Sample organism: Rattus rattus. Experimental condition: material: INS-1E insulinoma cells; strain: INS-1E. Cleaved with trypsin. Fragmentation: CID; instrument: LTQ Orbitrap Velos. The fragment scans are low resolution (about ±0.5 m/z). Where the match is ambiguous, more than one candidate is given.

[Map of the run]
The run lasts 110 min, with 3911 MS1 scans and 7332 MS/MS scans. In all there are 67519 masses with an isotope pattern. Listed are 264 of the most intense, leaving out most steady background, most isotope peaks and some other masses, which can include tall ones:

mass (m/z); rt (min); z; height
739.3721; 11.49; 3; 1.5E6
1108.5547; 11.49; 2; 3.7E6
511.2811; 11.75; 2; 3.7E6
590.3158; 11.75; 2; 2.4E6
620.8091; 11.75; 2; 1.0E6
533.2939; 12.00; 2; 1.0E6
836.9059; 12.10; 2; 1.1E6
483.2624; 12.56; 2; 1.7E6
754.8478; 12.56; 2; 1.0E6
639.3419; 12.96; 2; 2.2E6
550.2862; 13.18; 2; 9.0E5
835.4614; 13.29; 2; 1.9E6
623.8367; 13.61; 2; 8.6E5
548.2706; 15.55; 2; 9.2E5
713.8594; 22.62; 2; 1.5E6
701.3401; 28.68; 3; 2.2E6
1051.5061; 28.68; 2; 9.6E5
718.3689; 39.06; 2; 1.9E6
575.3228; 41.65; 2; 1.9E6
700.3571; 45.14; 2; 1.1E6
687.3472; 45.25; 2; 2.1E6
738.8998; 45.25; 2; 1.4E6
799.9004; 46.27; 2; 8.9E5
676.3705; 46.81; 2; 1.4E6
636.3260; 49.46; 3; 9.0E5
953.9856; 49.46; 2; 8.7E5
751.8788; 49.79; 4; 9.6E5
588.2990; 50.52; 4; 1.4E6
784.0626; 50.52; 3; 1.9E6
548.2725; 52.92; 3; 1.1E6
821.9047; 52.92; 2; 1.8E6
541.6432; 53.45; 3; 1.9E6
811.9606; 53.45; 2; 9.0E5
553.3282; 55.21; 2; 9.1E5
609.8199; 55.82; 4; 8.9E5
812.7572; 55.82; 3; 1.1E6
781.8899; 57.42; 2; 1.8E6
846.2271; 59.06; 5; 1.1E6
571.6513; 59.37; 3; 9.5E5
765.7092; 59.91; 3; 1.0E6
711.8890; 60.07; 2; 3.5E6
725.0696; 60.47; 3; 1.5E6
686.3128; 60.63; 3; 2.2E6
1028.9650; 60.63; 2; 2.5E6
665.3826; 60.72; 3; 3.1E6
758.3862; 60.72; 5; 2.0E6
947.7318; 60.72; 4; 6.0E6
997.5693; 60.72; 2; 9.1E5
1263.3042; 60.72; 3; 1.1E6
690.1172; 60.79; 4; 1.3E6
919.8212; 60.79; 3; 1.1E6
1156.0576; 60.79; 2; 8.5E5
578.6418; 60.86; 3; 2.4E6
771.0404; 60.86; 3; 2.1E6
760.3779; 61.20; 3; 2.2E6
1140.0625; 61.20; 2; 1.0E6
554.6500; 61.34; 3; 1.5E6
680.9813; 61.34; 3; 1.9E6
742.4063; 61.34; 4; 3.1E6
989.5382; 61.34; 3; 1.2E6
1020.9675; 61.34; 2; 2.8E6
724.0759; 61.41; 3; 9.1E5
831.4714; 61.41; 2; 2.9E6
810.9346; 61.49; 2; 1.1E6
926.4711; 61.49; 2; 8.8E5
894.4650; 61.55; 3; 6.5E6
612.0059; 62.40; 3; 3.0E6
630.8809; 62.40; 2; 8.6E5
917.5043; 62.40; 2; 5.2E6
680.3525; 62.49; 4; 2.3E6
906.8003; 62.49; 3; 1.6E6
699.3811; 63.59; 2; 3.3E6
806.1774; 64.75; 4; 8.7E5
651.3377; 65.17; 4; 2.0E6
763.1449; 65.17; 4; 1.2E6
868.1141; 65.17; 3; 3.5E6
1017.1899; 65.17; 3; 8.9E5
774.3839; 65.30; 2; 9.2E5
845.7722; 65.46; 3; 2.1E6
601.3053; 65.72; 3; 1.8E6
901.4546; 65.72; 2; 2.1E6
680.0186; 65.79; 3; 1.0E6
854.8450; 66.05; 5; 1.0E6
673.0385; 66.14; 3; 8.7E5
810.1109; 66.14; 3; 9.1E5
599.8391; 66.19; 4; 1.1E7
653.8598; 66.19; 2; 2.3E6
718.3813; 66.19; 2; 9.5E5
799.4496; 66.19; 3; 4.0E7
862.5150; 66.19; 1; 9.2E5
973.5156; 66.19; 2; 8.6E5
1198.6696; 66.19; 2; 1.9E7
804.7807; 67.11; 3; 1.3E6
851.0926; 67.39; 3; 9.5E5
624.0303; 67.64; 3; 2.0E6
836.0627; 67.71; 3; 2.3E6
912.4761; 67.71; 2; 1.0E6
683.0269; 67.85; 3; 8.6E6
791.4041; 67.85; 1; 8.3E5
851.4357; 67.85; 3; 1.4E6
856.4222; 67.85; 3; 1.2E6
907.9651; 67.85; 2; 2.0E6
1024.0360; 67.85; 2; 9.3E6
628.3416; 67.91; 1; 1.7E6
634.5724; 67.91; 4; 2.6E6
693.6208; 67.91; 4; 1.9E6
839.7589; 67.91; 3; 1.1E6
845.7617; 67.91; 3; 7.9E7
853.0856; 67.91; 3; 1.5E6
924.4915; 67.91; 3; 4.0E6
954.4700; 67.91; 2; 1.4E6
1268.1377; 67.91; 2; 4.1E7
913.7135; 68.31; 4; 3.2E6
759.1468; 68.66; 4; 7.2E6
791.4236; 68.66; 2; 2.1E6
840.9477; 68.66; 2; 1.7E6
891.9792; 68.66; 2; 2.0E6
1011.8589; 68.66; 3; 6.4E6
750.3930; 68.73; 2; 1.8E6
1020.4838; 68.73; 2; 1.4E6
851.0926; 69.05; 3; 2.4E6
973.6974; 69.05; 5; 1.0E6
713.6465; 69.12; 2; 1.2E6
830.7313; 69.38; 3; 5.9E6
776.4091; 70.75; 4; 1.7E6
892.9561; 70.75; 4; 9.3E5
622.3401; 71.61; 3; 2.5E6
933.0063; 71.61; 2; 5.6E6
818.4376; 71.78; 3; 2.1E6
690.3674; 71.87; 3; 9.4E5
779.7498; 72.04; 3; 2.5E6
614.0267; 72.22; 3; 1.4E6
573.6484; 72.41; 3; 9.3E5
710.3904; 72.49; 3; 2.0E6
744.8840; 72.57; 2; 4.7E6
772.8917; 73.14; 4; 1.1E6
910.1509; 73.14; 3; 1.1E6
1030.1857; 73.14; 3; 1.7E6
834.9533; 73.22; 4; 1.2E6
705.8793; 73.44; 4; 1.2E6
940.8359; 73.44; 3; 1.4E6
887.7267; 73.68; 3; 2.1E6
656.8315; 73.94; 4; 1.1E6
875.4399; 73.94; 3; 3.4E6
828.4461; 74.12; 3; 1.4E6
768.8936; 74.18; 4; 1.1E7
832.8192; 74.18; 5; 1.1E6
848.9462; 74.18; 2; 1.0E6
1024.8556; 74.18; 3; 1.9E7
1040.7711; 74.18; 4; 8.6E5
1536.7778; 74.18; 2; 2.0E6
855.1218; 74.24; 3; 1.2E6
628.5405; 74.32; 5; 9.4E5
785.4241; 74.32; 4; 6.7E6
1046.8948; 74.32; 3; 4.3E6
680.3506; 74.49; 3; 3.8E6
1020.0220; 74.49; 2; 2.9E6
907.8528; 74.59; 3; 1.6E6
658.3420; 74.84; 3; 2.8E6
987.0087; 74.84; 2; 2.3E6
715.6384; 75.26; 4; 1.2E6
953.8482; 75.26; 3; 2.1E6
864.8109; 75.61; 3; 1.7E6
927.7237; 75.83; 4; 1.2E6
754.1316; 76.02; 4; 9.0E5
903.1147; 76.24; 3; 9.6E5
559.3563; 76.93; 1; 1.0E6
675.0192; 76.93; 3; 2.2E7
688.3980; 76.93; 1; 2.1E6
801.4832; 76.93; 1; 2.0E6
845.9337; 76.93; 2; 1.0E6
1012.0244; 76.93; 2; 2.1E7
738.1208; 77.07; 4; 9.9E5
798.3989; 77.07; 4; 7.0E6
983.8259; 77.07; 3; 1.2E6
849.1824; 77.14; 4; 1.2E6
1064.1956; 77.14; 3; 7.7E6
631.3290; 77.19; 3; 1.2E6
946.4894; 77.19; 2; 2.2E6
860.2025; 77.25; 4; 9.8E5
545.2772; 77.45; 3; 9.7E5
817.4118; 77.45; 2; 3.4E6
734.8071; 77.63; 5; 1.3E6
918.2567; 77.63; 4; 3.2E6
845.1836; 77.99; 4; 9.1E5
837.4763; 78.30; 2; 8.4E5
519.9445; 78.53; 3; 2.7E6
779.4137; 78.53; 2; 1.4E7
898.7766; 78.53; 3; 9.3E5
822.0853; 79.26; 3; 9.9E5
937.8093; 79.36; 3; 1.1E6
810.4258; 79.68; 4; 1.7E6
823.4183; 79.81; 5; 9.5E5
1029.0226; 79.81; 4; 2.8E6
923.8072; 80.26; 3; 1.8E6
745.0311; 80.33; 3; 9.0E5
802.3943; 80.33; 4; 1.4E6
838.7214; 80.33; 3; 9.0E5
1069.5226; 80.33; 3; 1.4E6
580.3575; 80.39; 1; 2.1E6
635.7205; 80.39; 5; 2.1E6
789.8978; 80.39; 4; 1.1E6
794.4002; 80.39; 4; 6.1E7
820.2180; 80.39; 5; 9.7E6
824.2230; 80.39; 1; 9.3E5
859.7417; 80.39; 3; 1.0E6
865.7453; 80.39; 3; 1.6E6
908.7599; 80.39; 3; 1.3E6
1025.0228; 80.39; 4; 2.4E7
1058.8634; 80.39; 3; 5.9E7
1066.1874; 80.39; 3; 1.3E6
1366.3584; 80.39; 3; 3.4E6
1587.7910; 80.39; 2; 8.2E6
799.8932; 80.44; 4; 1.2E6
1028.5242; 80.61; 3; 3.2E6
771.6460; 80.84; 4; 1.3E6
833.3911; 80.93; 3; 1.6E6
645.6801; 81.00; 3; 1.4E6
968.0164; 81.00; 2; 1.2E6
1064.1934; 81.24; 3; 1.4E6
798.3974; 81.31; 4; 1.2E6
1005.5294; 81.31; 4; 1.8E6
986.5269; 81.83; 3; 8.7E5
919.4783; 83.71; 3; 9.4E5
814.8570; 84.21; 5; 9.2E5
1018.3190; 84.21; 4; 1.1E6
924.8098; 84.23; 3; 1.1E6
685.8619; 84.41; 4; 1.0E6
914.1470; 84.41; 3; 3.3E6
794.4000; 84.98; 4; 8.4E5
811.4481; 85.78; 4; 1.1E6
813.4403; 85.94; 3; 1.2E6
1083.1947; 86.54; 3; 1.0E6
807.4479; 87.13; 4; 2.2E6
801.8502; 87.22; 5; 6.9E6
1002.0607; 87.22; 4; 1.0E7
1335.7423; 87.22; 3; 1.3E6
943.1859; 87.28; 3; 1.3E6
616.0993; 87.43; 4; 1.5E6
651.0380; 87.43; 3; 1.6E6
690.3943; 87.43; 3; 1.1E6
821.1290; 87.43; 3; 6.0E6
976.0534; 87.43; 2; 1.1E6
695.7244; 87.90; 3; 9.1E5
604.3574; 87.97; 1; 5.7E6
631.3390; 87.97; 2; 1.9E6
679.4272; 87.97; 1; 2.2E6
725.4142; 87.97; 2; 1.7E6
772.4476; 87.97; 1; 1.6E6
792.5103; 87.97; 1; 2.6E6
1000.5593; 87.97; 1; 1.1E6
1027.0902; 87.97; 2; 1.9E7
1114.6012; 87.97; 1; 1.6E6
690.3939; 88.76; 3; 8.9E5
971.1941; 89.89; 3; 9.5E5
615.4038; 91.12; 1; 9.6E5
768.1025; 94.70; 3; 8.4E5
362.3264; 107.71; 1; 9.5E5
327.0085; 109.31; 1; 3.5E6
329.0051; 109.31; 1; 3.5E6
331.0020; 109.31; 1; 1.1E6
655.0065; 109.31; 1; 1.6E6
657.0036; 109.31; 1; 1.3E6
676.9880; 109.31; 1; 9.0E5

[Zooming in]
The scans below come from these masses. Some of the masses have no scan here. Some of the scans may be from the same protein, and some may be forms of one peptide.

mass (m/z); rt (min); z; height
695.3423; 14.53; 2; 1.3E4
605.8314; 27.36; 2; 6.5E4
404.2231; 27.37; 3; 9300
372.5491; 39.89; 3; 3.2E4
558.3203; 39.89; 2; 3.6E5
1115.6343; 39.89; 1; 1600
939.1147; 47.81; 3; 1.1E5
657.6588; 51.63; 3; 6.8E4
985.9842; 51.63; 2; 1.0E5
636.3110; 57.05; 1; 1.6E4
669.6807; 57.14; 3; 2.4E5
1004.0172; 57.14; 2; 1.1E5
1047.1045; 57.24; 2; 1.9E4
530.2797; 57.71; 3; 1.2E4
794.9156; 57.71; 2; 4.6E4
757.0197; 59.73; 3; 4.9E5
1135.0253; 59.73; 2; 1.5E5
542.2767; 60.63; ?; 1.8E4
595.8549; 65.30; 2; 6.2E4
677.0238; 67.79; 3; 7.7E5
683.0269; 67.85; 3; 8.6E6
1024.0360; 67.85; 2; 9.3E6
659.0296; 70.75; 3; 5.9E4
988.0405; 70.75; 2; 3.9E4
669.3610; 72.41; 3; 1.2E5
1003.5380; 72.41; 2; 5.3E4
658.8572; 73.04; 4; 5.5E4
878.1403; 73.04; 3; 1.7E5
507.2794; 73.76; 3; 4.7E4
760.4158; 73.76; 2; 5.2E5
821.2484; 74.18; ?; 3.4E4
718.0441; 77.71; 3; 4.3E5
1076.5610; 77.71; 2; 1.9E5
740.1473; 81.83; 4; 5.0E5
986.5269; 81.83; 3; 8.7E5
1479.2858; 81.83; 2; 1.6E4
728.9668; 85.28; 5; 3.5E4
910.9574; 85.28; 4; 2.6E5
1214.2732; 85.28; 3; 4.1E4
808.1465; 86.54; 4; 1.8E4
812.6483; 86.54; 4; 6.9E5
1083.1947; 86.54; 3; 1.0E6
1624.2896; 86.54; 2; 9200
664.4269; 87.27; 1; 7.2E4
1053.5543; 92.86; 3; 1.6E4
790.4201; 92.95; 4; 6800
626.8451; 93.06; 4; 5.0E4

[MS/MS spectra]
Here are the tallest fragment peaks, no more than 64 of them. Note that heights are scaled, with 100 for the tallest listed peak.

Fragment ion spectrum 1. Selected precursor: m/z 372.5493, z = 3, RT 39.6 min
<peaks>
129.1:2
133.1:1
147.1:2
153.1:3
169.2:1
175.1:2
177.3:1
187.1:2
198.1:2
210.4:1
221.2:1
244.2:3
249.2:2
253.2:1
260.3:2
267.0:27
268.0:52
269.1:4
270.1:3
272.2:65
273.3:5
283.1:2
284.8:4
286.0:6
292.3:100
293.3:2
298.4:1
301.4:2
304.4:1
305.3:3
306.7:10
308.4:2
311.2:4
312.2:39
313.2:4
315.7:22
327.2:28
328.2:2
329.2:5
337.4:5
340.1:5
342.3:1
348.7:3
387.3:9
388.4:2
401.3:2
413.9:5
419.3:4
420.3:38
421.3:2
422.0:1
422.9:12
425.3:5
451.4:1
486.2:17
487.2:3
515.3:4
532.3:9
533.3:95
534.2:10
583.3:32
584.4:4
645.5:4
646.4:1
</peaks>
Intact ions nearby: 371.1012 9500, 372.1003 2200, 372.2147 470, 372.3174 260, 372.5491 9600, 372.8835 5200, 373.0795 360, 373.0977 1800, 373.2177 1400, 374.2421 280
Annotation: 272.2 y2+, 387.3 y3+, 486.2 y4+, 583.3 y5+, 292.3 y5++, 348.7 y6++, 420.3 b1+, 533.3 b2+, 315.7 b3++, 422.9 b5++, 515.3 b2-H2O+, 388.4 y3+ 13C, 421.3 b1+ 13C, 487.2 y4+ 13C, 534.2 b2+ 13C, 584.4 y5+ 13C
Top candidate: (itraq8)-DLPVDPR (secure, 99%)

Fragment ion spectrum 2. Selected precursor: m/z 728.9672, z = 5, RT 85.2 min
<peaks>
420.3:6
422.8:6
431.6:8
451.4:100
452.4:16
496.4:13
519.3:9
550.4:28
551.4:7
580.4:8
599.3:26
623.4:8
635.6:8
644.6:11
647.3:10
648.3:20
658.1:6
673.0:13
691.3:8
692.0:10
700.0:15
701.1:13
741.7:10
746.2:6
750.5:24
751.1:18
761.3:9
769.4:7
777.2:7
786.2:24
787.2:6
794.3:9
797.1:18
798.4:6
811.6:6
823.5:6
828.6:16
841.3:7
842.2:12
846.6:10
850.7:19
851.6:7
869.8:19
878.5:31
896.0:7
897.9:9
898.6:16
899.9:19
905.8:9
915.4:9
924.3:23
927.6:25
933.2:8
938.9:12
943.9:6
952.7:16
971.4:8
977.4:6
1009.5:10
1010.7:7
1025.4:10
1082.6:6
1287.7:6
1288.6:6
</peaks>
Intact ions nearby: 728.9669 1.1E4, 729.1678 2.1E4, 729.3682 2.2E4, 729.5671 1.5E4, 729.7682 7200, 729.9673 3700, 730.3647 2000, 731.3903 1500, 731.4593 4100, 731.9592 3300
Annotation: 451.4 y1+, 550.4 y2+, 828.6 y4+, 927.6 y5+, 869.8 y12++, 897.9 y13++, 599.3 y13+++, 648.3 y14+++, 691.3 y15+++, 878.5 y20+++, 420.3 b1+, 519.3 b2+, 647.3 b3+, 761.3 b4+, 1009.5 b6+, 1287.7 b8+, 924.3 b13++, 952.7 b14++, 811.6 y4-NH3+, 452.4 y1+ 13C, 551.4 y2+ 13C, 1010.7 b6+ 13C, 1288.6 b8+ 13C
Top candidate: (itraq8)-DVQNTFYDIVAEFGPM(ox)EHTQAVDYVK(itraq8) (secure, 98%)

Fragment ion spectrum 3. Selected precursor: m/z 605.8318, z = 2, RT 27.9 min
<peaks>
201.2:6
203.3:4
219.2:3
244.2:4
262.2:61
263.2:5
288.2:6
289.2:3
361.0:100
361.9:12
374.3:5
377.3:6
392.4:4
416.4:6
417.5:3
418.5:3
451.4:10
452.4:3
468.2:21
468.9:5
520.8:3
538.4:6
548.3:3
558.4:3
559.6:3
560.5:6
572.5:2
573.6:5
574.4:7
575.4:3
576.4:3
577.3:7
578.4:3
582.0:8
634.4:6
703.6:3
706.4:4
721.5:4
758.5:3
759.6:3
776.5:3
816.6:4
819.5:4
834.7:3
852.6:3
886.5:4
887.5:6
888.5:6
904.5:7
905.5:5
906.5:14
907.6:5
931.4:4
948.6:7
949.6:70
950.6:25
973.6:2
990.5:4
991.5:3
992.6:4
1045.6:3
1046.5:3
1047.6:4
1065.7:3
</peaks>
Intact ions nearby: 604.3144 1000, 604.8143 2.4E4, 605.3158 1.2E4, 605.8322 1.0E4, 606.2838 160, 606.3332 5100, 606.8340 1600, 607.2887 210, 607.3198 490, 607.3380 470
Annotation: 262.2 y2+, 377.3 y3+, 577.3 y5+, 706.4 y6+, 819.5 y7+, 392.4 b1+, 634.4 b3+, 721.5 b4+, 834.7 b5+, 949.6 b6+, 244.2 y2-H2O+, 578.4 y5+ 13C, 950.6 b6+ 13C
Top candidate: (itraq8)-SLESIDSR (secure, 99%)

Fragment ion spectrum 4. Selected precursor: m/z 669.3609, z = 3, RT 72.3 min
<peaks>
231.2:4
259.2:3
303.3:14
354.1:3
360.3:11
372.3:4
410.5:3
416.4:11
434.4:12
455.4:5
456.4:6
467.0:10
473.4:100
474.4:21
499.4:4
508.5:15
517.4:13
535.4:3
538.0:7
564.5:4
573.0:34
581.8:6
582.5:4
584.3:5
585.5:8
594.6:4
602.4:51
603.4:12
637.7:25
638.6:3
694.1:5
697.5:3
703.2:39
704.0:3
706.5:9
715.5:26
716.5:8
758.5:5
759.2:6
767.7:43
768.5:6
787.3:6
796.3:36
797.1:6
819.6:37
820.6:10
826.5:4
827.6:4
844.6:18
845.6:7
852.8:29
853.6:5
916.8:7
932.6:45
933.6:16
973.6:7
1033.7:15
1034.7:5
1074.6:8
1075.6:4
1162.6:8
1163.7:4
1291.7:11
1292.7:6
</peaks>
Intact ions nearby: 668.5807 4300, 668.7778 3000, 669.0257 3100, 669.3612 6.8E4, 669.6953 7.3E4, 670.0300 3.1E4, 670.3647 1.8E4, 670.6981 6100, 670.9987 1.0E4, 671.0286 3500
Annotation: 303.3 y2+, 416.4 y3+, 473.4 y4+, 602.4 y5+, 715.5 y6+, 844.6 y7+, 973.6 y8+, 1074.6 y9+, 538.0 y9++, 594.6 y10++, 434.4 b1+, 535.4 b2+, 706.5 b4+, 819.6 b5+, 932.6 b6+, 467.0 b6++, 1033.7 b7+, 1162.6 b8+, 581.8 b8++, 1291.7 b9+, 703.2 b10++, 767.7 b11++, 796.3 b12++, 852.8 b13++, 455.4 y4-H2O+, 456.4 y4-NH3+, 584.3 y5-H2O+, 697.5 y6-H2O+, 826.5 y7-H2O+, 508.5 b7-H2O++, 573.0 b8-H2O++, 637.7 b9-H2O++, 694.1 b10-H2O++, 758.5 b11-H2O++, 517.4 b7++ or b2-H2O+, 585.5 y10-H2O++ or y5-NH3+, 474.4 y4+ 13C, 603.4 y5+ 13C, 716.5 y6+ 13C, 820.6 b5+ 13C, 845.6 y7+ 13C, 933.6 b6+ 13C, 1034.7 b7+ 13C, 1075.6 y9+ 13C, 1163.7 b8+ 13C, 1292.7 b9+ 13C
Top candidate: (itraq8)-ETNGLLTEELEGLQR (secure, 99%)

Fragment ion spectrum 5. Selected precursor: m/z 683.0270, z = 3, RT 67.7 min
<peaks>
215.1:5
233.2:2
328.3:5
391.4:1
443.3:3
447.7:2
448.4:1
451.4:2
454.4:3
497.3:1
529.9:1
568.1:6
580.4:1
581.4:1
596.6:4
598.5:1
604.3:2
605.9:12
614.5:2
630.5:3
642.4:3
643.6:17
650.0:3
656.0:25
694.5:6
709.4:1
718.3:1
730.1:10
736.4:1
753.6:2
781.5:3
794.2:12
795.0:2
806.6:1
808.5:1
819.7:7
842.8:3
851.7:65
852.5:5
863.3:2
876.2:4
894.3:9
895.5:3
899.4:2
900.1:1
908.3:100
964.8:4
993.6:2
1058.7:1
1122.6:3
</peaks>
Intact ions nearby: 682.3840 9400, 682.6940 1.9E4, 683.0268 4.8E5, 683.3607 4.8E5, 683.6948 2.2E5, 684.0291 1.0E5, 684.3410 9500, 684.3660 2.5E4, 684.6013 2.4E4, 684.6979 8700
Annotation: 781.5 b4+, 894.3 b5+, 993.6 b6+, 1122.6 b7+, 630.5 b8++, 694.5 b9++, 730.1 b10++, 794.2 b11++, 851.7 b12++, 908.3 b13++, 964.8 b14++, 215.1 y2-H2O+, 328.3 y3-H2O+, 443.3 y4-H2O+, 642.4 y6-H2O+, 454.4 y8-H2O++, 895.5 b5+ 13C
Top candidate: (itraq8)-SM(ox)ELLVEHQAQDILT (secure, 99%)

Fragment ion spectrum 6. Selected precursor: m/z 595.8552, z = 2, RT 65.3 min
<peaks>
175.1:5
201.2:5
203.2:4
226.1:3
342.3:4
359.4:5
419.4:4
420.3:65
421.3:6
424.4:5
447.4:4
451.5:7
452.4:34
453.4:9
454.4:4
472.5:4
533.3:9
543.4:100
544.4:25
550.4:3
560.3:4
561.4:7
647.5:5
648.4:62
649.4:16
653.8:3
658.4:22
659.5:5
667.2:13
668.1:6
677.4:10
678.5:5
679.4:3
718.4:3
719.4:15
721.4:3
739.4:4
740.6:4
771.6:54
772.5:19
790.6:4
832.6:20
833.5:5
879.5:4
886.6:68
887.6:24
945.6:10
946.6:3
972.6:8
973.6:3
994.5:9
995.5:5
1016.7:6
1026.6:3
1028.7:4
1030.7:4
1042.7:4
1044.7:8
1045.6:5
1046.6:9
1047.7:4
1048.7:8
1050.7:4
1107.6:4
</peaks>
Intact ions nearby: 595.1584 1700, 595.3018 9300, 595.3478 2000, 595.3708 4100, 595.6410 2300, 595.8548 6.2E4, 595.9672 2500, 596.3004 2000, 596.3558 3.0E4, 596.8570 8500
Annotation: 175.1 y1+, 359.4 y3+, 472.5 y4+, 543.4 y5+, 658.4 y6+, 771.6 y7+, 420.3 b1+, 533.3 b2+, 648.4 b3+, 719.4 b4+, 832.6 b5+, 945.6 b6+, 1016.7 b7+, 342.3 y3-NH3+, 421.3 b1+ 13C, 544.4 y5+ 13C, 649.4 b3+ 13C, 659.5 y6+ 13C, 772.5 y7+ 13C, 833.5 b5+ 13C, 946.6 b6+ 13C
Top candidate: (itraq8)-DIDALLAR (secure, 99%)

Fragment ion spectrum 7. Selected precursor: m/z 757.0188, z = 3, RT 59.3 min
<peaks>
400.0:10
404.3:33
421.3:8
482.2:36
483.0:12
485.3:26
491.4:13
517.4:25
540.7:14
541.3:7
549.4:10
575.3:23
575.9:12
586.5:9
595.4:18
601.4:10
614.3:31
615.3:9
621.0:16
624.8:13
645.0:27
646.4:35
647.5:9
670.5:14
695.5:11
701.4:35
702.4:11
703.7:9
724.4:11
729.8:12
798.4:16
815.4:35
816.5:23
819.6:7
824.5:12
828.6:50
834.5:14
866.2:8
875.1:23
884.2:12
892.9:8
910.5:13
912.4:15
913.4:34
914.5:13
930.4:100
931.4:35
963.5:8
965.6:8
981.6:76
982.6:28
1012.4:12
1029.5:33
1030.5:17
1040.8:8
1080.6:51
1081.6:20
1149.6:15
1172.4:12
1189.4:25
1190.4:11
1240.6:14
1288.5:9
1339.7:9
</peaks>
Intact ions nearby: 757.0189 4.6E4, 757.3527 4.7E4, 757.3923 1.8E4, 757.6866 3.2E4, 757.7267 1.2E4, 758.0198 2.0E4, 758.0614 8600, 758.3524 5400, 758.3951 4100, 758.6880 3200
Annotation: 485.3 y3+, 614.3 y4+, 701.4 y5+, 815.4 y6+, 930.4 y7+, 1029.5 y8+, 1189.4 y9+, 595.4 y9++, 1288.5 y10+, 645.0 y10++, 404.3 b1+, 517.4 b2+, 646.4 b3+, 834.5 b5+, 981.6 b6+, 1080.6 b7+, 1240.6 b8+, 621.0 b8++, 1339.7 b9+, 670.5 b9++, 828.6 b12++, 892.9 b13++, 913.4 y7-NH3+, 1012.4 y8-NH3+, 1172.4 y9-NH3+, 963.5 b6-H2O+, 819.6 b12-H2O++, 884.2 b13-H2O++, 965.6 b14-H2O++, 615.3 y4+ 13C, 647.5 b3+ 13C, 702.4 y5+ 13C, 914.5 y7-NH3+ 13C, 931.4 y7+ 13C, 982.6 b6+ 13C, 1030.5 y8+ 13C, 1081.6 b7+ 13C, 1190.4 y9+ 13C
Top candidate: (itraq8)-VLESTM(ox)VC(cam)VDNSEYM(ox)R (secure, 99%)

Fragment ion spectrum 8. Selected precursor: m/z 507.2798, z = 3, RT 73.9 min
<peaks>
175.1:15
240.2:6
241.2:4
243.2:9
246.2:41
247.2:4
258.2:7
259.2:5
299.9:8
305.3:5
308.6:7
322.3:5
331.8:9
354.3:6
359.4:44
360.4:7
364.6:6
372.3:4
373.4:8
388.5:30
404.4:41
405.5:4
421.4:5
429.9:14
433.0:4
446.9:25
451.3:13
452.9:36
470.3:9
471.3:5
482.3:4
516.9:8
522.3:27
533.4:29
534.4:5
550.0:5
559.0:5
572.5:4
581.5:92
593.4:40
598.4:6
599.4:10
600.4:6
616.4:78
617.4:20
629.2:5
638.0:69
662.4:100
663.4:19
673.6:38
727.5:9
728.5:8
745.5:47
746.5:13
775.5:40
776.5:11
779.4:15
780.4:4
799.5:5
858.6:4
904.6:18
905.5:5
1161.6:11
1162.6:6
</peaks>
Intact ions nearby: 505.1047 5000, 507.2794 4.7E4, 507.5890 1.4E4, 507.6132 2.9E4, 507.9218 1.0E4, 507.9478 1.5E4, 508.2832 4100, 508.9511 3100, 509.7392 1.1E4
Annotation: 175.1 y1+, 246.2 y2+, 359.4 y3+, 616.4 y5+, 745.5 y6+, 373.4 y6++, 858.6 y7+, 429.9 y7++, 559.0 y9++, 404.4 b1+, 533.4 b2+, 662.4 b3+, 331.8 b3++, 775.5 b4+, 388.5 b4++, 904.6 b5+, 452.9 b5++, 516.9 b6++, 1161.6 b7+, 581.5 b7++, 638.0 b8++, 673.6 b9++, 470.3 y4-H2O+, 598.4 y5-H2O+, 550.0 y9-H2O++, 572.5 b7-H2O++, 360.4 y3+ 13C, 405.5 b1+ 13C, 534.4 b2+ 13C, 617.4 y5+ 13C, 663.4 b3+ 13C, 746.5 y6+ 13C, 776.5 b4+ 13C, 905.5 b5+ 13C, 1162.6 b7+ 13C
Top candidate: (itraq8)-VEELEQELAR (secure, 99%)

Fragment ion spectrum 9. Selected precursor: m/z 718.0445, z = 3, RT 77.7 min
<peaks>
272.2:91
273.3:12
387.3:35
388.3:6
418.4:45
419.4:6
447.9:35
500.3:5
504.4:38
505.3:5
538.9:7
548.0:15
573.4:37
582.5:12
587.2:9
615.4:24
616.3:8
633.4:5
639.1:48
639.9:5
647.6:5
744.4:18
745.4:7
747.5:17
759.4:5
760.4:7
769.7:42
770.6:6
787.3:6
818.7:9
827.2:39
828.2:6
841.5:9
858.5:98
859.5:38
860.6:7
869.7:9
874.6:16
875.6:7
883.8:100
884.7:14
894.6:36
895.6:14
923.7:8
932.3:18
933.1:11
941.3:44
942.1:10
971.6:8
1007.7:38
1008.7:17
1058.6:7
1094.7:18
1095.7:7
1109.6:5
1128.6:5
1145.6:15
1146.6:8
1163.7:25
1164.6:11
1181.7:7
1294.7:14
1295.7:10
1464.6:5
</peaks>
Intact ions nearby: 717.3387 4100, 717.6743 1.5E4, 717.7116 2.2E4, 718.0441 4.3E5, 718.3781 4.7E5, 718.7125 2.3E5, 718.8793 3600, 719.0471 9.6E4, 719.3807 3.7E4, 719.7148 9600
Annotation: 272.2 y2+, 387.3 y3+, 500.3 y4+, 615.4 y5+, 744.4 y6+, 858.5 y7+, 971.6 y8+, 1058.6 y9+, 1145.6 y10+, 573.4 y10++, 418.4 b1+, 633.4 b3+, 747.5 b4+, 894.6 b5+, 447.9 b5++, 1007.7 b6+, 504.4 b6++, 1094.7 b7+, 548.0 b7++, 1181.7 b8+, 1294.7 b9+, 769.7 b11++, 827.2 b12++, 883.8 b13++, 941.3 b14++, 841.5 y7-NH3+, 1128.6 y10-NH3+, 1163.7 b8-H2O+, 582.5 b8-H2O++, 639.1 b9-H2O++, 874.6 b13-H2O++, 932.3 b14-H2O++, 388.3 y3+ 13C, 419.4 b1+ 13C, 616.3 y5+ 13C, 745.4 y6+ 13C, 859.5 y7+ 13C, 895.6 b5+ 13C, 1008.7 b6+ 13C, 1095.7 b7+ 13C, 1146.6 y10+ 13C, 1164.6 b8-H2O+ 13C, 1295.7 b9+ 13C
Top candidate: (itraq8)-ISQNFLSSINEDIDPR (secure, 99%)

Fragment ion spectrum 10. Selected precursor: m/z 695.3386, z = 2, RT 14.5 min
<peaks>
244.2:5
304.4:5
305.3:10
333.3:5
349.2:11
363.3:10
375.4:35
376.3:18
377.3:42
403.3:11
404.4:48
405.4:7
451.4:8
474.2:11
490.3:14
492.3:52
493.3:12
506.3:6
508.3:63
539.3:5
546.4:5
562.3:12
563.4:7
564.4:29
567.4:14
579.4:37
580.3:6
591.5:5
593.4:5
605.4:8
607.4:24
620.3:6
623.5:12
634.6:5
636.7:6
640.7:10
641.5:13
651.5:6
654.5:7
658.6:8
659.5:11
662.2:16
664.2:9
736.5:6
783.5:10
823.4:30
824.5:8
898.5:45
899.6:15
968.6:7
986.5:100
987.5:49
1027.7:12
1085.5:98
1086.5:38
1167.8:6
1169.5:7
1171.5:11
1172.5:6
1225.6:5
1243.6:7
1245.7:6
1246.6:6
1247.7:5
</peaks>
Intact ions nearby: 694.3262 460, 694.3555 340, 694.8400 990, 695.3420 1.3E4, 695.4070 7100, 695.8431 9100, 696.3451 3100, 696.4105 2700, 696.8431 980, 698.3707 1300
Annotation: 363.3 y3+, 492.3 y4+, 607.4 y5+, 304.4 y5++, 736.5 y6+, 823.4 y7+, 986.5 y8+, 404.4 b1+, 567.4 b2+, 654.5 b3+, 783.5 b4+, 898.5 b5+, 1027.7 b6+, 244.2 y2-H2O+, 474.2 y4-H2O+, 403.3 y7-H2O++, 968.6 y8-H2O+, 539.3 a2+, 405.4 b1+ 13C, 493.3 y4+ 13C, 824.5 y7+ 13C, 899.6 b5+ 13C, 987.5 y8+ 13C
Top candidate: (itraq8)-VYSEDETSR (probable, 90%)

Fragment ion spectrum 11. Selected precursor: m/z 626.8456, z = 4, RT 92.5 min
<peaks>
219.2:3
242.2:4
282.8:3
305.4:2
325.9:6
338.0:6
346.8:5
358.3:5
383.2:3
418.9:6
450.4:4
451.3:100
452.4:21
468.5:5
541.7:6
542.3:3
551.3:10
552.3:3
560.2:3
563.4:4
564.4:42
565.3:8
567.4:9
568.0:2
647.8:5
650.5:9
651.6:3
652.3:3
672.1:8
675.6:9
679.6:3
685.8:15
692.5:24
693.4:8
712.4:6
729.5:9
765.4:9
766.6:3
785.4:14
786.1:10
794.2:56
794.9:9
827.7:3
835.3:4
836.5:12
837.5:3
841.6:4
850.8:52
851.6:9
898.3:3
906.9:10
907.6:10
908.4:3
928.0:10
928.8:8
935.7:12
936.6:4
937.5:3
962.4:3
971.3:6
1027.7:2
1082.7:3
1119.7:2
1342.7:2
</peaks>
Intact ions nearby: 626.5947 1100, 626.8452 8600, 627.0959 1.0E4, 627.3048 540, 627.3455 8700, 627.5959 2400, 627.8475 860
Annotation: 451.3 y1+, 564.4 y2+, 282.8 y2++, 692.5 y3+, 346.8 y3++, 928.0 y13++, 551.3 b2+, 650.5 b3+, 765.4 b4+, 836.5 b5+, 935.7 b6+, 1342.7 b9+, 672.1 b9++, 729.5 b10++, 794.2 b11++, 850.8 b12++, 906.9 b13++, 675.6 y3-NH3+, 841.6 b12-H2O++, 452.4 y1+ 13C, 552.3 b2+ 13C, 565.3 y2+ 13C, 651.6 b3+ 13C, 693.4 y3+ 13C, 766.6 b4+ 13C, 837.5 b5+ 13C, 936.6 b6+ 13C
Top candidate: (itraq8)-M(ox)VVDAVM(diox)MLDELLQLK(itraq8) (uncertain, 50%) / (itraq8)-M(ox)VVDAVMM(diox)LDELLQLK(itraq8) (uncertain, 40%)
Same sequence; the site is what is uncertain.

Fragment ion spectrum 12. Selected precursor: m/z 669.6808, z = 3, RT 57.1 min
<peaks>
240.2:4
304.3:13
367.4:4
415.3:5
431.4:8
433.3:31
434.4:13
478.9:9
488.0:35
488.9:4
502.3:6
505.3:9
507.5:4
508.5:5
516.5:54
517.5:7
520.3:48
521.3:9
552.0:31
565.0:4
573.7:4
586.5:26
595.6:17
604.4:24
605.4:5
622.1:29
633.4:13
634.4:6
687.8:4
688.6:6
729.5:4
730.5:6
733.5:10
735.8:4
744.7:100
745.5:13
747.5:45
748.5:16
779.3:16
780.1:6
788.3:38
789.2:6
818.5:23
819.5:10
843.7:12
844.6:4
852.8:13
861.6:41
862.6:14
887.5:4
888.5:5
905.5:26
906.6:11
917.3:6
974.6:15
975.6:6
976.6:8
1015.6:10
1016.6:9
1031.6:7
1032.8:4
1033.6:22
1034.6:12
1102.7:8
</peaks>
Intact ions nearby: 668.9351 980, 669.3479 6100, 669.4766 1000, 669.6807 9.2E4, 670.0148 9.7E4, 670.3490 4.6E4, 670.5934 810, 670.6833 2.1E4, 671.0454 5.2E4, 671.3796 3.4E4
Annotation: 304.3 y2+, 433.3 y3+, 520.3 y4+, 633.4 y5+, 747.5 y6+, 818.5 y7+, 905.5 y8+, 976.6 y9+, 1033.6 y10+, 505.3 b2+, 604.4 b3+, 733.5 b4+, 861.6 b5+, 431.4 b5++, 974.6 b6+, 488.0 b6++, 1031.6 b7+, 516.5 b7++, 1102.7 b8+, 552.0 b8++, 595.6 b9++, 744.7 b12++, 788.3 b13++, 852.8 b14++, 917.3 b15++, 415.3 y3-H2O+, 502.3 y4-H2O+, 729.5 y6-H2O+, 730.5 y6-NH3+, 887.5 y8-H2O+, 888.5 y8-NH3+, 1015.6 y10-H2O+, 565.0 y11-H2O++, 622.1 b10-H2O++, 586.5 b9-H2O++ or b3-H2O+, 843.7 b14-H2O++ or b5-H2O+, 521.3 y4+ 13C, 605.4 b3+ 13C, 634.4 y5+ 13C, 748.5 y6+ 13C, 819.5 y7+ 13C, 862.6 b5+ 13C, 906.6 y8+ 13C, 975.6 b6+ 13C, 1032.8 b7+ 13C, 1034.6 y10+ 13C
Top candidate: (itraq8)-EAVEQLGASANLSEER (secure, 99%)

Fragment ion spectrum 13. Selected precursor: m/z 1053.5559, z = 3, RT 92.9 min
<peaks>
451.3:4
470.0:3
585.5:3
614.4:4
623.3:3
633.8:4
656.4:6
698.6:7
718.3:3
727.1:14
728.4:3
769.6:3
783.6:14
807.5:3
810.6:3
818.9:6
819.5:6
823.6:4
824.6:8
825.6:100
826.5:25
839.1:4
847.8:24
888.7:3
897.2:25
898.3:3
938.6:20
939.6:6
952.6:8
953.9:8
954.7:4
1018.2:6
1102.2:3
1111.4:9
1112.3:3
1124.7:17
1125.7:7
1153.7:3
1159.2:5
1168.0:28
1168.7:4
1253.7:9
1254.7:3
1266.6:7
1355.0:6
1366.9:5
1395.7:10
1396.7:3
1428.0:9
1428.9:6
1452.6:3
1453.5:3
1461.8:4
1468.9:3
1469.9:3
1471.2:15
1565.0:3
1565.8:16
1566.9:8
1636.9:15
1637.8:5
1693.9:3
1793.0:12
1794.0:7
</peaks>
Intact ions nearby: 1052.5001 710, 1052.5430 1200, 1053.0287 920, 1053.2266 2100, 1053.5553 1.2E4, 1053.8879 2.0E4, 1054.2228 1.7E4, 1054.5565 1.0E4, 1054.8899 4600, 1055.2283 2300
Annotation: 451.3 y1+, 614.4 y2+, 728.4 y3+, 825.6 y4+, 938.6 y5+, 470.0 y5++, 1124.7 y7+, 1253.7 y8+, 1366.9 y9+, 1168.7 y19++, 623.3 b3+, 823.6 b5+, 952.6 b6+, 1153.7 b8+, 1266.6 b9+, 1395.7 b10+, 727.1 b11++, 1565.8 b12+, 783.6 b12++, 1636.9 b13+, 1693.9 b14+, 847.8 b14++, 1793.0 b15+, 897.2 b15++, 1018.2 b17++, 1111.4 b19++, 1168.0 b20++, 807.5 y4-H2O+, 1102.2 b19-H2O++, 826.5 y4+ 13C, 939.6 y5+ 13C, 1125.7 y7+ 13C, 1254.7 y8+ 13C, 1396.7 b10+ 13C, 1566.9 b12+ 13C, 1637.8 b13+ 13C, 1794.0 b15+ 13C
Top candidate: (itraq8)-SAC(cam)SLESNLEGLAGVLEADLPNYK(itraq8) (secure, 99%)

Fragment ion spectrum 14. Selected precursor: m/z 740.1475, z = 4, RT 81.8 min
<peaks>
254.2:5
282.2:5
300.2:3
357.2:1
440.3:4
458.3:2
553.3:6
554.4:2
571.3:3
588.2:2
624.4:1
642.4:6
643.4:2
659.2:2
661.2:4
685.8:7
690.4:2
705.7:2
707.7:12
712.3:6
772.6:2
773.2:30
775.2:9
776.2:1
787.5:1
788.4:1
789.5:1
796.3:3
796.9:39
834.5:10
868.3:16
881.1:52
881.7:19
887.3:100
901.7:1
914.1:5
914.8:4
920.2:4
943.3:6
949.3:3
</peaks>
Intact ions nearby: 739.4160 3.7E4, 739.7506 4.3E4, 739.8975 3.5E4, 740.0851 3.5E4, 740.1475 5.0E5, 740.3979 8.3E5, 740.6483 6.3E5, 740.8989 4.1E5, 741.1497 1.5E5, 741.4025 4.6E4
Annotation: 775.2 y10++, 881.7 y12++, 588.2 y12+++, 773.2 y16+++, 796.9 y17+++, 834.5 y18+++, 868.3 y19+++, 887.3 y20+++, 300.2 b3+, 357.2 b4+, 458.3 b5+, 571.3 b6+, 642.4 b7+, 705.7 b13++, 282.2 b3-H2O+, 440.3 b5-H2O+, 553.3 b6-H2O+, 554.4 b6-H2O+ 13C, 643.4 b7+ 13C
Top candidate: (ac)-ASVGTLAFDEYGRPFLIIK(itraq8)DQDR (secure, 99%)

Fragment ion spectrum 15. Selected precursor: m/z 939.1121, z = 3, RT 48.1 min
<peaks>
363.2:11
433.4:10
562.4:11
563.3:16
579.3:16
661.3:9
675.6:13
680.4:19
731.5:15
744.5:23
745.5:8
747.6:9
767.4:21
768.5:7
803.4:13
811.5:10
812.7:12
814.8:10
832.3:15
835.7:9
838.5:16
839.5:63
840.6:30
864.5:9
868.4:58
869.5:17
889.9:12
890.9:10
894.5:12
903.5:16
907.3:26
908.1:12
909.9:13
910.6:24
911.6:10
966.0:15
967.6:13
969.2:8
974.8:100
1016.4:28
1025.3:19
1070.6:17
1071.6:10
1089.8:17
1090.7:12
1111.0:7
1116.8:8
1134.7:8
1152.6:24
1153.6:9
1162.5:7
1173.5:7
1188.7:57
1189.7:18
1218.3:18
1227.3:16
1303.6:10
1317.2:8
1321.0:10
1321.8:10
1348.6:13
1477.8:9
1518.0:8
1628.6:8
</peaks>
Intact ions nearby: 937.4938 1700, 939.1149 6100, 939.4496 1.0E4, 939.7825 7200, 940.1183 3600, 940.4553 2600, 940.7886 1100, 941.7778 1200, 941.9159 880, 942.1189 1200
Annotation: 363.2 y3+, 579.3 y5+, 680.4 y6+, 767.4 y7+, 868.4 y8+, 967.6 y9+, 1152.6 y11+, 814.8 y15++, 433.4 b1+, 675.6 b3+, 803.4 b4+, 1188.7 b8+, 1477.8 b10+, 832.3 b12++, 974.8 b15++, 1025.3 b16++, 1162.5 b19++, 1227.3 b20++, 1321.0 b22++, 1134.7 y11-H2O+, 1218.3 b20-H2O++, 768.5 y7+ 13C, 869.5 y8+ 13C, 1153.6 y11+ 13C, 1189.7 b8+ 13C
Top candidate: (itraq8)-QLEQQSAVC(cam)EGEGQVTSTSESTR (secure, 99%)

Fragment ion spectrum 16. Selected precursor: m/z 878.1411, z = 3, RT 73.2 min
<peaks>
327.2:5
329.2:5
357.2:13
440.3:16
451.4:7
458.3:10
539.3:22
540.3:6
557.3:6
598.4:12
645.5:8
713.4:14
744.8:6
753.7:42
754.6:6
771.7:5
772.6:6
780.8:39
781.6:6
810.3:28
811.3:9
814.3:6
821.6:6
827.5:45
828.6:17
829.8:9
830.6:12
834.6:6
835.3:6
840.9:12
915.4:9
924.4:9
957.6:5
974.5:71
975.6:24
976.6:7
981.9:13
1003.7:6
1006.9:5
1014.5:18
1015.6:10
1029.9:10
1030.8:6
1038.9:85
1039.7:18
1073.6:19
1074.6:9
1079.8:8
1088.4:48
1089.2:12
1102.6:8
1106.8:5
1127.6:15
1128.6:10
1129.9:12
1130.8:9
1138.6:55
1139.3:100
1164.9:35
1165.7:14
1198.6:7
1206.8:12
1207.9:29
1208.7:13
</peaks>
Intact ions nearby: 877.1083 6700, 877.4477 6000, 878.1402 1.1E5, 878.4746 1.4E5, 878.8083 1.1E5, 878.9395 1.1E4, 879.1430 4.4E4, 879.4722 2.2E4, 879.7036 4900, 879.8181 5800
Annotation: 451.4 y1+, 598.4 y2+, 713.4 y3+, 827.5 y4+, 974.5 y5+, 1073.6 y6+, 810.3 y8++, 924.4 y10++, 981.9 y11++, 1038.9 y12++, 1088.4 y13++, 1138.6 y14++, 840.9 y17+++, 357.2 b4+, 458.3 b5+, 557.3 b6+, 915.4 b9+, 1014.5 b10+, 1127.6 b11+, 780.8 b12++, 1129.9 y14-H2O++, 1207.9 y16-H2O++, 440.3 b5-H2O+, 539.3 b6-H2O+, 329.2 a4+, 753.7 y7++ or y14-H2O+++, 540.3 b6-H2O+ 13C, 828.6 y4+ 13C, 975.6 y5+ 13C, 1015.6 b10+ 13C, 1074.6 y6+ 13C, 1128.6 b11+ 13C
Top candidate: (ac)-ASGVTVNDEVIK(itraq8)VFNDM(ox)K(itraq8) (secure, 99%)

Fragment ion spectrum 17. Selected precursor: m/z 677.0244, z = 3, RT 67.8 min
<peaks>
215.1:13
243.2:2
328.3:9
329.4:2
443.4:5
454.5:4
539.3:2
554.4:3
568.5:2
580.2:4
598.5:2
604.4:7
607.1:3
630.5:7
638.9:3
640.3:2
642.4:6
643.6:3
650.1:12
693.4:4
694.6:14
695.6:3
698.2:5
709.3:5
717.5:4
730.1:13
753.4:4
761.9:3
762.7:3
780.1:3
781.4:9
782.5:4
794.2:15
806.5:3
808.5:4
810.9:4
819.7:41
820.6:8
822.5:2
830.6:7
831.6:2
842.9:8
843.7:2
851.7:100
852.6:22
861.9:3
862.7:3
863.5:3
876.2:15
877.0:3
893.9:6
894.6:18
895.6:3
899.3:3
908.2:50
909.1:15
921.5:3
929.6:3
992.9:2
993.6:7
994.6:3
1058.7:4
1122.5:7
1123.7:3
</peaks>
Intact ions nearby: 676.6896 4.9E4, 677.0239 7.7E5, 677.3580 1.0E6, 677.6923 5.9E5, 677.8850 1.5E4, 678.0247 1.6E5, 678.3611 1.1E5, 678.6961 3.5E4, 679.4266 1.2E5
Compared with scan 5, the neutral mass is about 18.01 Da lighter. The peaks in common include scan 5's b5+, b6+, b8++, b9++, b10++, b11++, b12++ and b13++.
Annotation: 215.1 y2+, 328.3 y3+, 443.4 y4+, 642.4 y6+, 454.5 y8++, 568.5 y10++, 819.7 y14++, 539.3 b2+, 781.4 b4+, 894.6 b5+, 993.6 b6+, 630.5 b8++, 694.6 b9++, 730.1 b10++, 794.2 b11++, 851.7 b12++, 908.2 b13++, 554.4 y5-NH3+, 640.3 a3+, 643.6 y6+ 13C, 782.5 b4+ 13C, 895.6 b5+ 13C, 994.6 b6+ 13C
Top candidate: (itraq8)-SM(ox)ELLVEHQAQDILT(-h2o) (probable, 85%)

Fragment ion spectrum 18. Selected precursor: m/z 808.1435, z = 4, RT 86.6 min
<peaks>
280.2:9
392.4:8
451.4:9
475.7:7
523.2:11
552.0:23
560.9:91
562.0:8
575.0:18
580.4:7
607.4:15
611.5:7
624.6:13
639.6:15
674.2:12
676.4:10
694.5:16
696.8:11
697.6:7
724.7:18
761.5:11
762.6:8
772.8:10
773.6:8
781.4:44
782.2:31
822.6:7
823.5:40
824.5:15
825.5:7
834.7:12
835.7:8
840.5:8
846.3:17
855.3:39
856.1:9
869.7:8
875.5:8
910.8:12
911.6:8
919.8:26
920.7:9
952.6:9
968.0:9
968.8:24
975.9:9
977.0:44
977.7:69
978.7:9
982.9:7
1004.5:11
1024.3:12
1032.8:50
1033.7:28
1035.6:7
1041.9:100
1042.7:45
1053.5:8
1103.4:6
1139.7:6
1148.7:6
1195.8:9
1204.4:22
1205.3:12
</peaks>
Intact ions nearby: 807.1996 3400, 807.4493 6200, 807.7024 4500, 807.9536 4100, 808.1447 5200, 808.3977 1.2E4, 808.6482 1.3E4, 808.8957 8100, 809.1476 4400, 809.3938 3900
Annotation: 523.2 y4+, 624.6 y11++, 674.2 y12++, 724.7 y13++, 781.4 y14++, 855.3 y15++, 919.8 y16++, 977.0 y17++, 1041.9 y18++, 1139.7 y20++, 1204.4 y21++, 875.5 y23+++, 392.4 b1+, 607.4 b3+, 694.5 b4+, 823.5 b5+, 952.6 b6+, 1035.6 b7+, 1148.7 b8+, 1004.5 y9-NH3+, 676.4 b4-H2O+, 982.9 b15-H2O++, 824.5 b5+ 13C
Top candidate: (itraq8)-STNSEET(-h2o)IEDEFNTVLLAVGRDSC(cam)TR (uncertain, 55%) / (itraq8)-STNSEETIE(-h2o)DEFNTVLLAVGRDSC(cam)TR (outside chance, 15%) / (itraq8)-STNSEETIED(-h2o)EFNTVLLAVGRDSC(cam)TR (outside chance, 10%)
Same sequence; the site is what is uncertain.

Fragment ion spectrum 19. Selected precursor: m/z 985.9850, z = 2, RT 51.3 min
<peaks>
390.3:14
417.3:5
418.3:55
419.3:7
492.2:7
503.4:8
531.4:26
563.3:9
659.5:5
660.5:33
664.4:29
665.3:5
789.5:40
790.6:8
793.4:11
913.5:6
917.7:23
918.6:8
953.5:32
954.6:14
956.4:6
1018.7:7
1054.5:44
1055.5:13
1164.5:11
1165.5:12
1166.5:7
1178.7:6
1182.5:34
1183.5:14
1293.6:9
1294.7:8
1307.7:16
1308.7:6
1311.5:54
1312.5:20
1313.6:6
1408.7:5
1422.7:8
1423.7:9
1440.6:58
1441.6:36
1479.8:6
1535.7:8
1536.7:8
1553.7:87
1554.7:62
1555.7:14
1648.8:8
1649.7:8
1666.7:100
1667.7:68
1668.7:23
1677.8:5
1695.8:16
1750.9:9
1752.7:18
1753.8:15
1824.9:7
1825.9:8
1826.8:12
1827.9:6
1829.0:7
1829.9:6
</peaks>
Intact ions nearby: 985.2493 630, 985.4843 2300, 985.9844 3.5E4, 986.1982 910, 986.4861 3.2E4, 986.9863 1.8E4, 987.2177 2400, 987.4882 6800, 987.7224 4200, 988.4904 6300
Annotation: 492.2 y4+, 563.3 y5+, 664.4 y6+, 793.4 y7+, 953.5 y8+, 1054.5 y9+, 1182.5 y10+, 1311.5 y11+, 1440.6 y12+, 1553.7 y13+, 418.3 b1+, 531.4 b2+, 660.5 b3+, 789.5 b4+, 917.7 b5+, 1018.7 b6+, 1178.7 b7+, 1307.7 b8+, 1408.7 b9+, 1479.8 b10+, 1695.8 b12+, 1164.5 y10-H2O+, 1165.5 y10-NH3+, 1293.6 y11-H2O+, 1422.7 y12-H2O+, 1423.7 y12-NH3+, 1535.7 y13-H2O+, 1536.7 y13-NH3+, 1677.8 b12-H2O+, 390.3 a1+, 503.4 a2+, 419.3 b1+ 13C, 665.3 y6+ 13C, 790.6 b4+ 13C, 918.6 b5+ 13C, 954.6 y8+ 13C, 1055.5 y9+ 13C, 1166.5 y10-NH3+ 13C, 1183.5 y10+ 13C, 1294.7 y11-H2O+ 13C, 1308.7 b8+ 13C, 1312.5 y11+ 13C, 1441.6 y12+ 13C, 1554.7 y13+ 13C
Top candidate: (itraq8)-LLEEQTC(cam)ETASETR (secure, 99%)

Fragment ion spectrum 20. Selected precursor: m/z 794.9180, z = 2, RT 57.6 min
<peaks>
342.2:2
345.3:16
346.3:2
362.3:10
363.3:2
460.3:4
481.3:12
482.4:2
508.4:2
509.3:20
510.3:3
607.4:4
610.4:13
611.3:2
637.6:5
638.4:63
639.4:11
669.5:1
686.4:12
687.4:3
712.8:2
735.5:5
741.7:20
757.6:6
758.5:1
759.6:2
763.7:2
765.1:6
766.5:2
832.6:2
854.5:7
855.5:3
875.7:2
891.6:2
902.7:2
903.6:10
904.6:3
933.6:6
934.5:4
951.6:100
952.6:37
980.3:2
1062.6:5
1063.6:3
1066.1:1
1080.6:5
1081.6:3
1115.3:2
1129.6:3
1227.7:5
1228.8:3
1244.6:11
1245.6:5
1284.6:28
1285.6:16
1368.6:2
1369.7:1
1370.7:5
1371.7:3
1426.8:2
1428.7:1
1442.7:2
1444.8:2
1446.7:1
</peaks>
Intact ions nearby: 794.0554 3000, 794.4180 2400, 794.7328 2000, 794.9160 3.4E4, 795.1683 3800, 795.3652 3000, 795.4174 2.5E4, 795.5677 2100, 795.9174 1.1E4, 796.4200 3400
Annotation: 345.3 y3+, 460.3 y4+, 686.4 y6+, 757.6 y7+, 854.5 y8+, 951.6 y9+, 1080.6 y10+, 1227.7 y11+, 362.3 b1+, 509.3 b2+, 638.4 b3+, 735.5 b4+, 832.6 b5+, 903.6 b6+, 1129.6 b8+, 1244.6 b9+, 933.6 y9-H2O+, 1062.6 y10-H2O+, 481.3 a2+, 610.4 a3+, 363.3 b1+ 13C, 510.3 b2+ 13C, 639.4 b3+ 13C, 687.4 y6+ 13C, 758.5 y7+ 13C, 855.5 y8+ 13C, 904.6 b6+ 13C, 952.6 y9+ 13C, 1081.6 y10+ 13C, 1228.8 y11+ 13C, 1245.6 b9+ 13C
Top candidate: (itraq8)-GFEPPAPEDLGR (secure, 99%)

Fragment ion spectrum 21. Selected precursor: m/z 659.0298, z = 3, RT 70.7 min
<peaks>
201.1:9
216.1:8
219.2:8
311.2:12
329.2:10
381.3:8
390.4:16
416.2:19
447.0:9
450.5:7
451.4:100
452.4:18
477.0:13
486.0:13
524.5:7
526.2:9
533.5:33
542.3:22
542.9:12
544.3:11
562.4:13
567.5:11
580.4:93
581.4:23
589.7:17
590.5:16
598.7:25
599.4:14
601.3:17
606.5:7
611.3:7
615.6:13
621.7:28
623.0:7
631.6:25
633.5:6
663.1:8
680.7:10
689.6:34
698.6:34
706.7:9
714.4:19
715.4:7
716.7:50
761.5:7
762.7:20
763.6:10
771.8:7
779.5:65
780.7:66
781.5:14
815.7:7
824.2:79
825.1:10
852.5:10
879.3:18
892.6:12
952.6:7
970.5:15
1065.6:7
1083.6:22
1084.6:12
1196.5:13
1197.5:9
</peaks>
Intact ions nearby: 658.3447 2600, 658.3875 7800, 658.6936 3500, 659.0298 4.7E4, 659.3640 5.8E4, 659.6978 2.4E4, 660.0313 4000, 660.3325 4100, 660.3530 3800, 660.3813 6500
Annotation: 451.4 y1+, 580.4 y2+, 779.5 y4+, 390.4 y4++, 892.6 y5+, 447.0 y5++, 567.5 y7++, 631.6 y8++, 716.7 y10++, 780.7 y11++, 824.2 y12++, 201.1 b2+, 329.2 b3+, 416.2 b4+, 544.3 b5+, 601.3 b6+, 714.4 b7+, 970.5 b9+, 486.0 b9++, 1083.6 b10+, 542.3 b10++, 1196.5 b11+, 598.7 b11++, 663.1 b12++, 698.6 b13++, 562.4 y2-H2O+, 633.5 y3-H2O+, 761.5 y4-H2O+, 311.2 b3-H2O+, 526.2 b5-H2O+, 952.6 b9-H2O+, 477.0 b9-H2O++, 1065.6 b10-H2O+, 533.5 b10-H2O++, 689.6 b13-H2O++, 452.4 y1+ 13C, 581.4 y2+ 13C, 715.4 b7+ 13C, 1084.6 b10+ 13C, 1197.5 b11+ 13C
Top candidate: (ac)-ASQSQGIQQLLQAEK(itraq8) (secure, 99%)

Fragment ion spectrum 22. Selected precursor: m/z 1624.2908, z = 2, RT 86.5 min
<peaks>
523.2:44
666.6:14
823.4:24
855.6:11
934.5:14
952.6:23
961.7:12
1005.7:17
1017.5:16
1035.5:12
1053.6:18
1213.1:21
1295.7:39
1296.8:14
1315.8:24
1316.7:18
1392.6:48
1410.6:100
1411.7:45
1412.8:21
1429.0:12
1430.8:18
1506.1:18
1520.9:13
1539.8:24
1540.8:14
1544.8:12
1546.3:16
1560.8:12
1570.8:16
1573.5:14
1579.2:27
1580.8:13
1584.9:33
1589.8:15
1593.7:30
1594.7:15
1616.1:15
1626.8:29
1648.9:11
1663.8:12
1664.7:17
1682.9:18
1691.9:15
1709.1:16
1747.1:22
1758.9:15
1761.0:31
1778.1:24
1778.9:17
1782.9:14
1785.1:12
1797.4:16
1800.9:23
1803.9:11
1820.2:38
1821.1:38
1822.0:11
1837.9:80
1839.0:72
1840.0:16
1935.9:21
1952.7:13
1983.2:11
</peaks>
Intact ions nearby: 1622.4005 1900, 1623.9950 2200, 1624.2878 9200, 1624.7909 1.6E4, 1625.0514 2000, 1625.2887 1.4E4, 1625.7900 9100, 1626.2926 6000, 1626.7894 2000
Annotation: 523.2 y4+, 1709.1 y15+, 1837.9 y16+, 1213.1 y21++, 1429.0 y25++, 823.4 b5+, 952.6 b6+, 1053.6 b7+, 1295.7 b9+, 1410.6 b10+, 1539.8 b11+, 1800.9 b13+, 1430.8 y13-NH3+, 1691.9 y15-NH3+, 934.5 b6-H2O+, 1035.5 b7-H2O+, 1392.6 b10-H2O+, 1782.9 b13-H2O+, 1296.8 b9+ 13C, 1411.7 b10+ 13C, 1540.8 b11+ 13C, 1839.0 y16+ 13C
Top candidate: (itraq8)-STNSEETIEDEFNTVLLAVGRDSC(cam)TR (probable, 90%)

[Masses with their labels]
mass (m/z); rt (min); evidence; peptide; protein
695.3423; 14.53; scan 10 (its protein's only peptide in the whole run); (itraq8)-VYSEDETSR; Grb14 (rests on one peptide)
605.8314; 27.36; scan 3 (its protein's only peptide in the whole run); (itraq8)-SLESIDSR; Rpl30l1 (rests on one peptide)
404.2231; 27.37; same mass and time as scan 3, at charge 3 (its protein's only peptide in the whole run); (itraq8)-SLESIDSR; Rpl30l1 (rests on one peptide)
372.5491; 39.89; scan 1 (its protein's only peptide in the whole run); (itraq8)-DLPVDPR; Mia3 (rests on one peptide)
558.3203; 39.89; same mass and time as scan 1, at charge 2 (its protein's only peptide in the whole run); (itraq8)-DLPVDPR; Mia3 (rests on one peptide)
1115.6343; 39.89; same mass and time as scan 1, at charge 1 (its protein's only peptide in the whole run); (itraq8)-DLPVDPR; Mia3 (rests on one peptide)
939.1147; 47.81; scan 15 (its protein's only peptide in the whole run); (itraq8)-QLEQQSAVC(cam)EGEGQVTSTSESTR; Slk (rests on one peptide)
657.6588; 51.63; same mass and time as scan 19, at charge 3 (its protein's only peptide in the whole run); (itraq8)-LLEEQTC(cam)ETASETR; Akap8 (rests on one peptide)
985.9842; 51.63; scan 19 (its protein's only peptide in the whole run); (itraq8)-LLEEQTC(cam)ETASETR; Akap8 (rests on one peptide)
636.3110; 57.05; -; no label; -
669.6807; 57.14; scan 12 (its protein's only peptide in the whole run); (itraq8)-EAVEQLGASANLSEER; Commd5 (rests on one peptide)
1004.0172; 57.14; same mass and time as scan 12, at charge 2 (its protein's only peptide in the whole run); (itraq8)-EAVEQLGASANLSEER; Commd5 (rests on one peptide)
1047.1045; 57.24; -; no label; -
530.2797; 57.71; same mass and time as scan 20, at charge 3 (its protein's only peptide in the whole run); (itraq8)-GFEPPAPEDLGR; Polr2m (rests on one peptide)
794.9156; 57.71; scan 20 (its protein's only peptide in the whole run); (itraq8)-GFEPPAPEDLGR; Polr2m (rests on one peptide)
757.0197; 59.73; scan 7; (itraq8)-VLESTM(ox)VC(cam)VDNSEYM(ox)R; Psmd4
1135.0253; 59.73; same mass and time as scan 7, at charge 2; (itraq8)-VLESTM(ox)VC(cam)VDNSEYM(ox)R; Psmd4
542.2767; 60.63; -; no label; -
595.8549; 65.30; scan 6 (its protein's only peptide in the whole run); (itraq8)-DIDALLAR; Gna12 (rests on one peptide)
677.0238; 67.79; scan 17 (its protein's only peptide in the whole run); (itraq8)-SM(ox)ELLVEHQAQDILT(-h2o); Psmd13 (rests on one peptide)
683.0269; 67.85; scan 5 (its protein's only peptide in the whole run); (itraq8)-SM(ox)ELLVEHQAQDILT; Psmd13 (rests on one peptide)
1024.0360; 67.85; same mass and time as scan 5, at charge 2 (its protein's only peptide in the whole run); (itraq8)-SM(ox)ELLVEHQAQDILT; Psmd13 (rests on one peptide)
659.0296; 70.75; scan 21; (ac)-ASQSQGIQQLLQAEK(itraq8); Atp6v1g1
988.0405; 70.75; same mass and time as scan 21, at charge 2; (ac)-ASQSQGIQQLLQAEK(itraq8); Atp6v1g1
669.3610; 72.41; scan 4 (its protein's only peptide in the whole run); (itraq8)-ETNGLLTEELEGLQR; Mad1l1 (rests on one peptide)
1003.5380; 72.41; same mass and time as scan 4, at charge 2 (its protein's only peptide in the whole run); (itraq8)-ETNGLLTEELEGLQR; Mad1l1 (rests on one peptide)
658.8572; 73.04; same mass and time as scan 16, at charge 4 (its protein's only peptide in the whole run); (ac)-ASGVTVNDEVIK(itraq8)VFNDM(ox)K(itraq8); Cfl2 (rests on one peptide)
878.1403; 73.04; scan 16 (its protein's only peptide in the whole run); (ac)-ASGVTVNDEVIK(itraq8)VFNDM(ox)K(itraq8); Cfl2 (rests on one peptide)
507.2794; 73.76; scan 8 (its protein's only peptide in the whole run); (itraq8)-VEELEQELAR; Uba5 (rests on one peptide)
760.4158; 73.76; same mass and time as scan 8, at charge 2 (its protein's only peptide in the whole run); (itraq8)-VEELEQELAR; Uba5 (rests on one peptide)
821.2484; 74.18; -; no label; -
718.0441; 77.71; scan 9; (itraq8)-ISQNFLSSINEDIDPR; Abr
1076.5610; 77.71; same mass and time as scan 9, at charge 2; (itraq8)-ISQNFLSSINEDIDPR; Abr
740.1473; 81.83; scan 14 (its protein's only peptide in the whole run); (ac)-ASVGTLAFDEYGRPFLIIK(itraq8)DQDR; Cct5 (rests on one peptide)
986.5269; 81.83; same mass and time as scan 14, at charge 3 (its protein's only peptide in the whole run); (ac)-ASVGTLAFDEYGRPFLIIK(itraq8)DQDR; Cct5 (rests on one peptide)
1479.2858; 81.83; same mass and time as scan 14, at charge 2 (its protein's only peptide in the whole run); (ac)-ASVGTLAFDEYGRPFLIIK(itraq8)DQDR; Cct5 (rests on one peptide)
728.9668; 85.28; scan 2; (itraq8)-DVQNTFYDIVAEFGPM(ox)EHTQAVDYVK(itraq8); Por
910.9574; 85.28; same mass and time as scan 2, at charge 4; (itraq8)-DVQNTFYDIVAEFGPM(ox)EHTQAVDYVK(itraq8); Por
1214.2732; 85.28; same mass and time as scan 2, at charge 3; (itraq8)-DVQNTFYDIVAEFGPM(ox)EHTQAVDYVK(itraq8); Por
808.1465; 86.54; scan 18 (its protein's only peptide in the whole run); (itraq8)-STNSEET(-h2o)IEDEFNTVLLAVGRDSC(cam)TR (uncertain); Txnrd1, if the peptide is right (rests on one peptide)
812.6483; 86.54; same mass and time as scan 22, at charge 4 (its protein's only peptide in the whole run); (itraq8)-STNSEETIEDEFNTVLLAVGRDSC(cam)TR; Txnrd1 (rests on one peptide)
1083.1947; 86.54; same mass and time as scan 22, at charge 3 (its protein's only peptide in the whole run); (itraq8)-STNSEETIEDEFNTVLLAVGRDSC(cam)TR; Txnrd1 (rests on one peptide)
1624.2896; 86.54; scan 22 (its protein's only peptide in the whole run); (itraq8)-STNSEETIEDEFNTVLLAVGRDSC(cam)TR; Txnrd1 (rests on one peptide)
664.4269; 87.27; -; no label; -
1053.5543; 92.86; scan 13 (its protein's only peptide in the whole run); (itraq8)-SAC(cam)SLESNLEGLAGVLEADLPNYK(itraq8); Ncbp1 (rests on one peptide)
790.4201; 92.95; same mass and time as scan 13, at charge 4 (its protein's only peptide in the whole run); (itraq8)-SAC(cam)SLESNLEGLAGVLEADLPNYK(itraq8); Ncbp1 (rests on one peptide)
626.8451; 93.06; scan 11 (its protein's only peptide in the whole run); (itraq8)-M(ox)VVDAVM(diox)MLDELLQLK(itraq8) (site uncertain); Cct7 (rests on one peptide)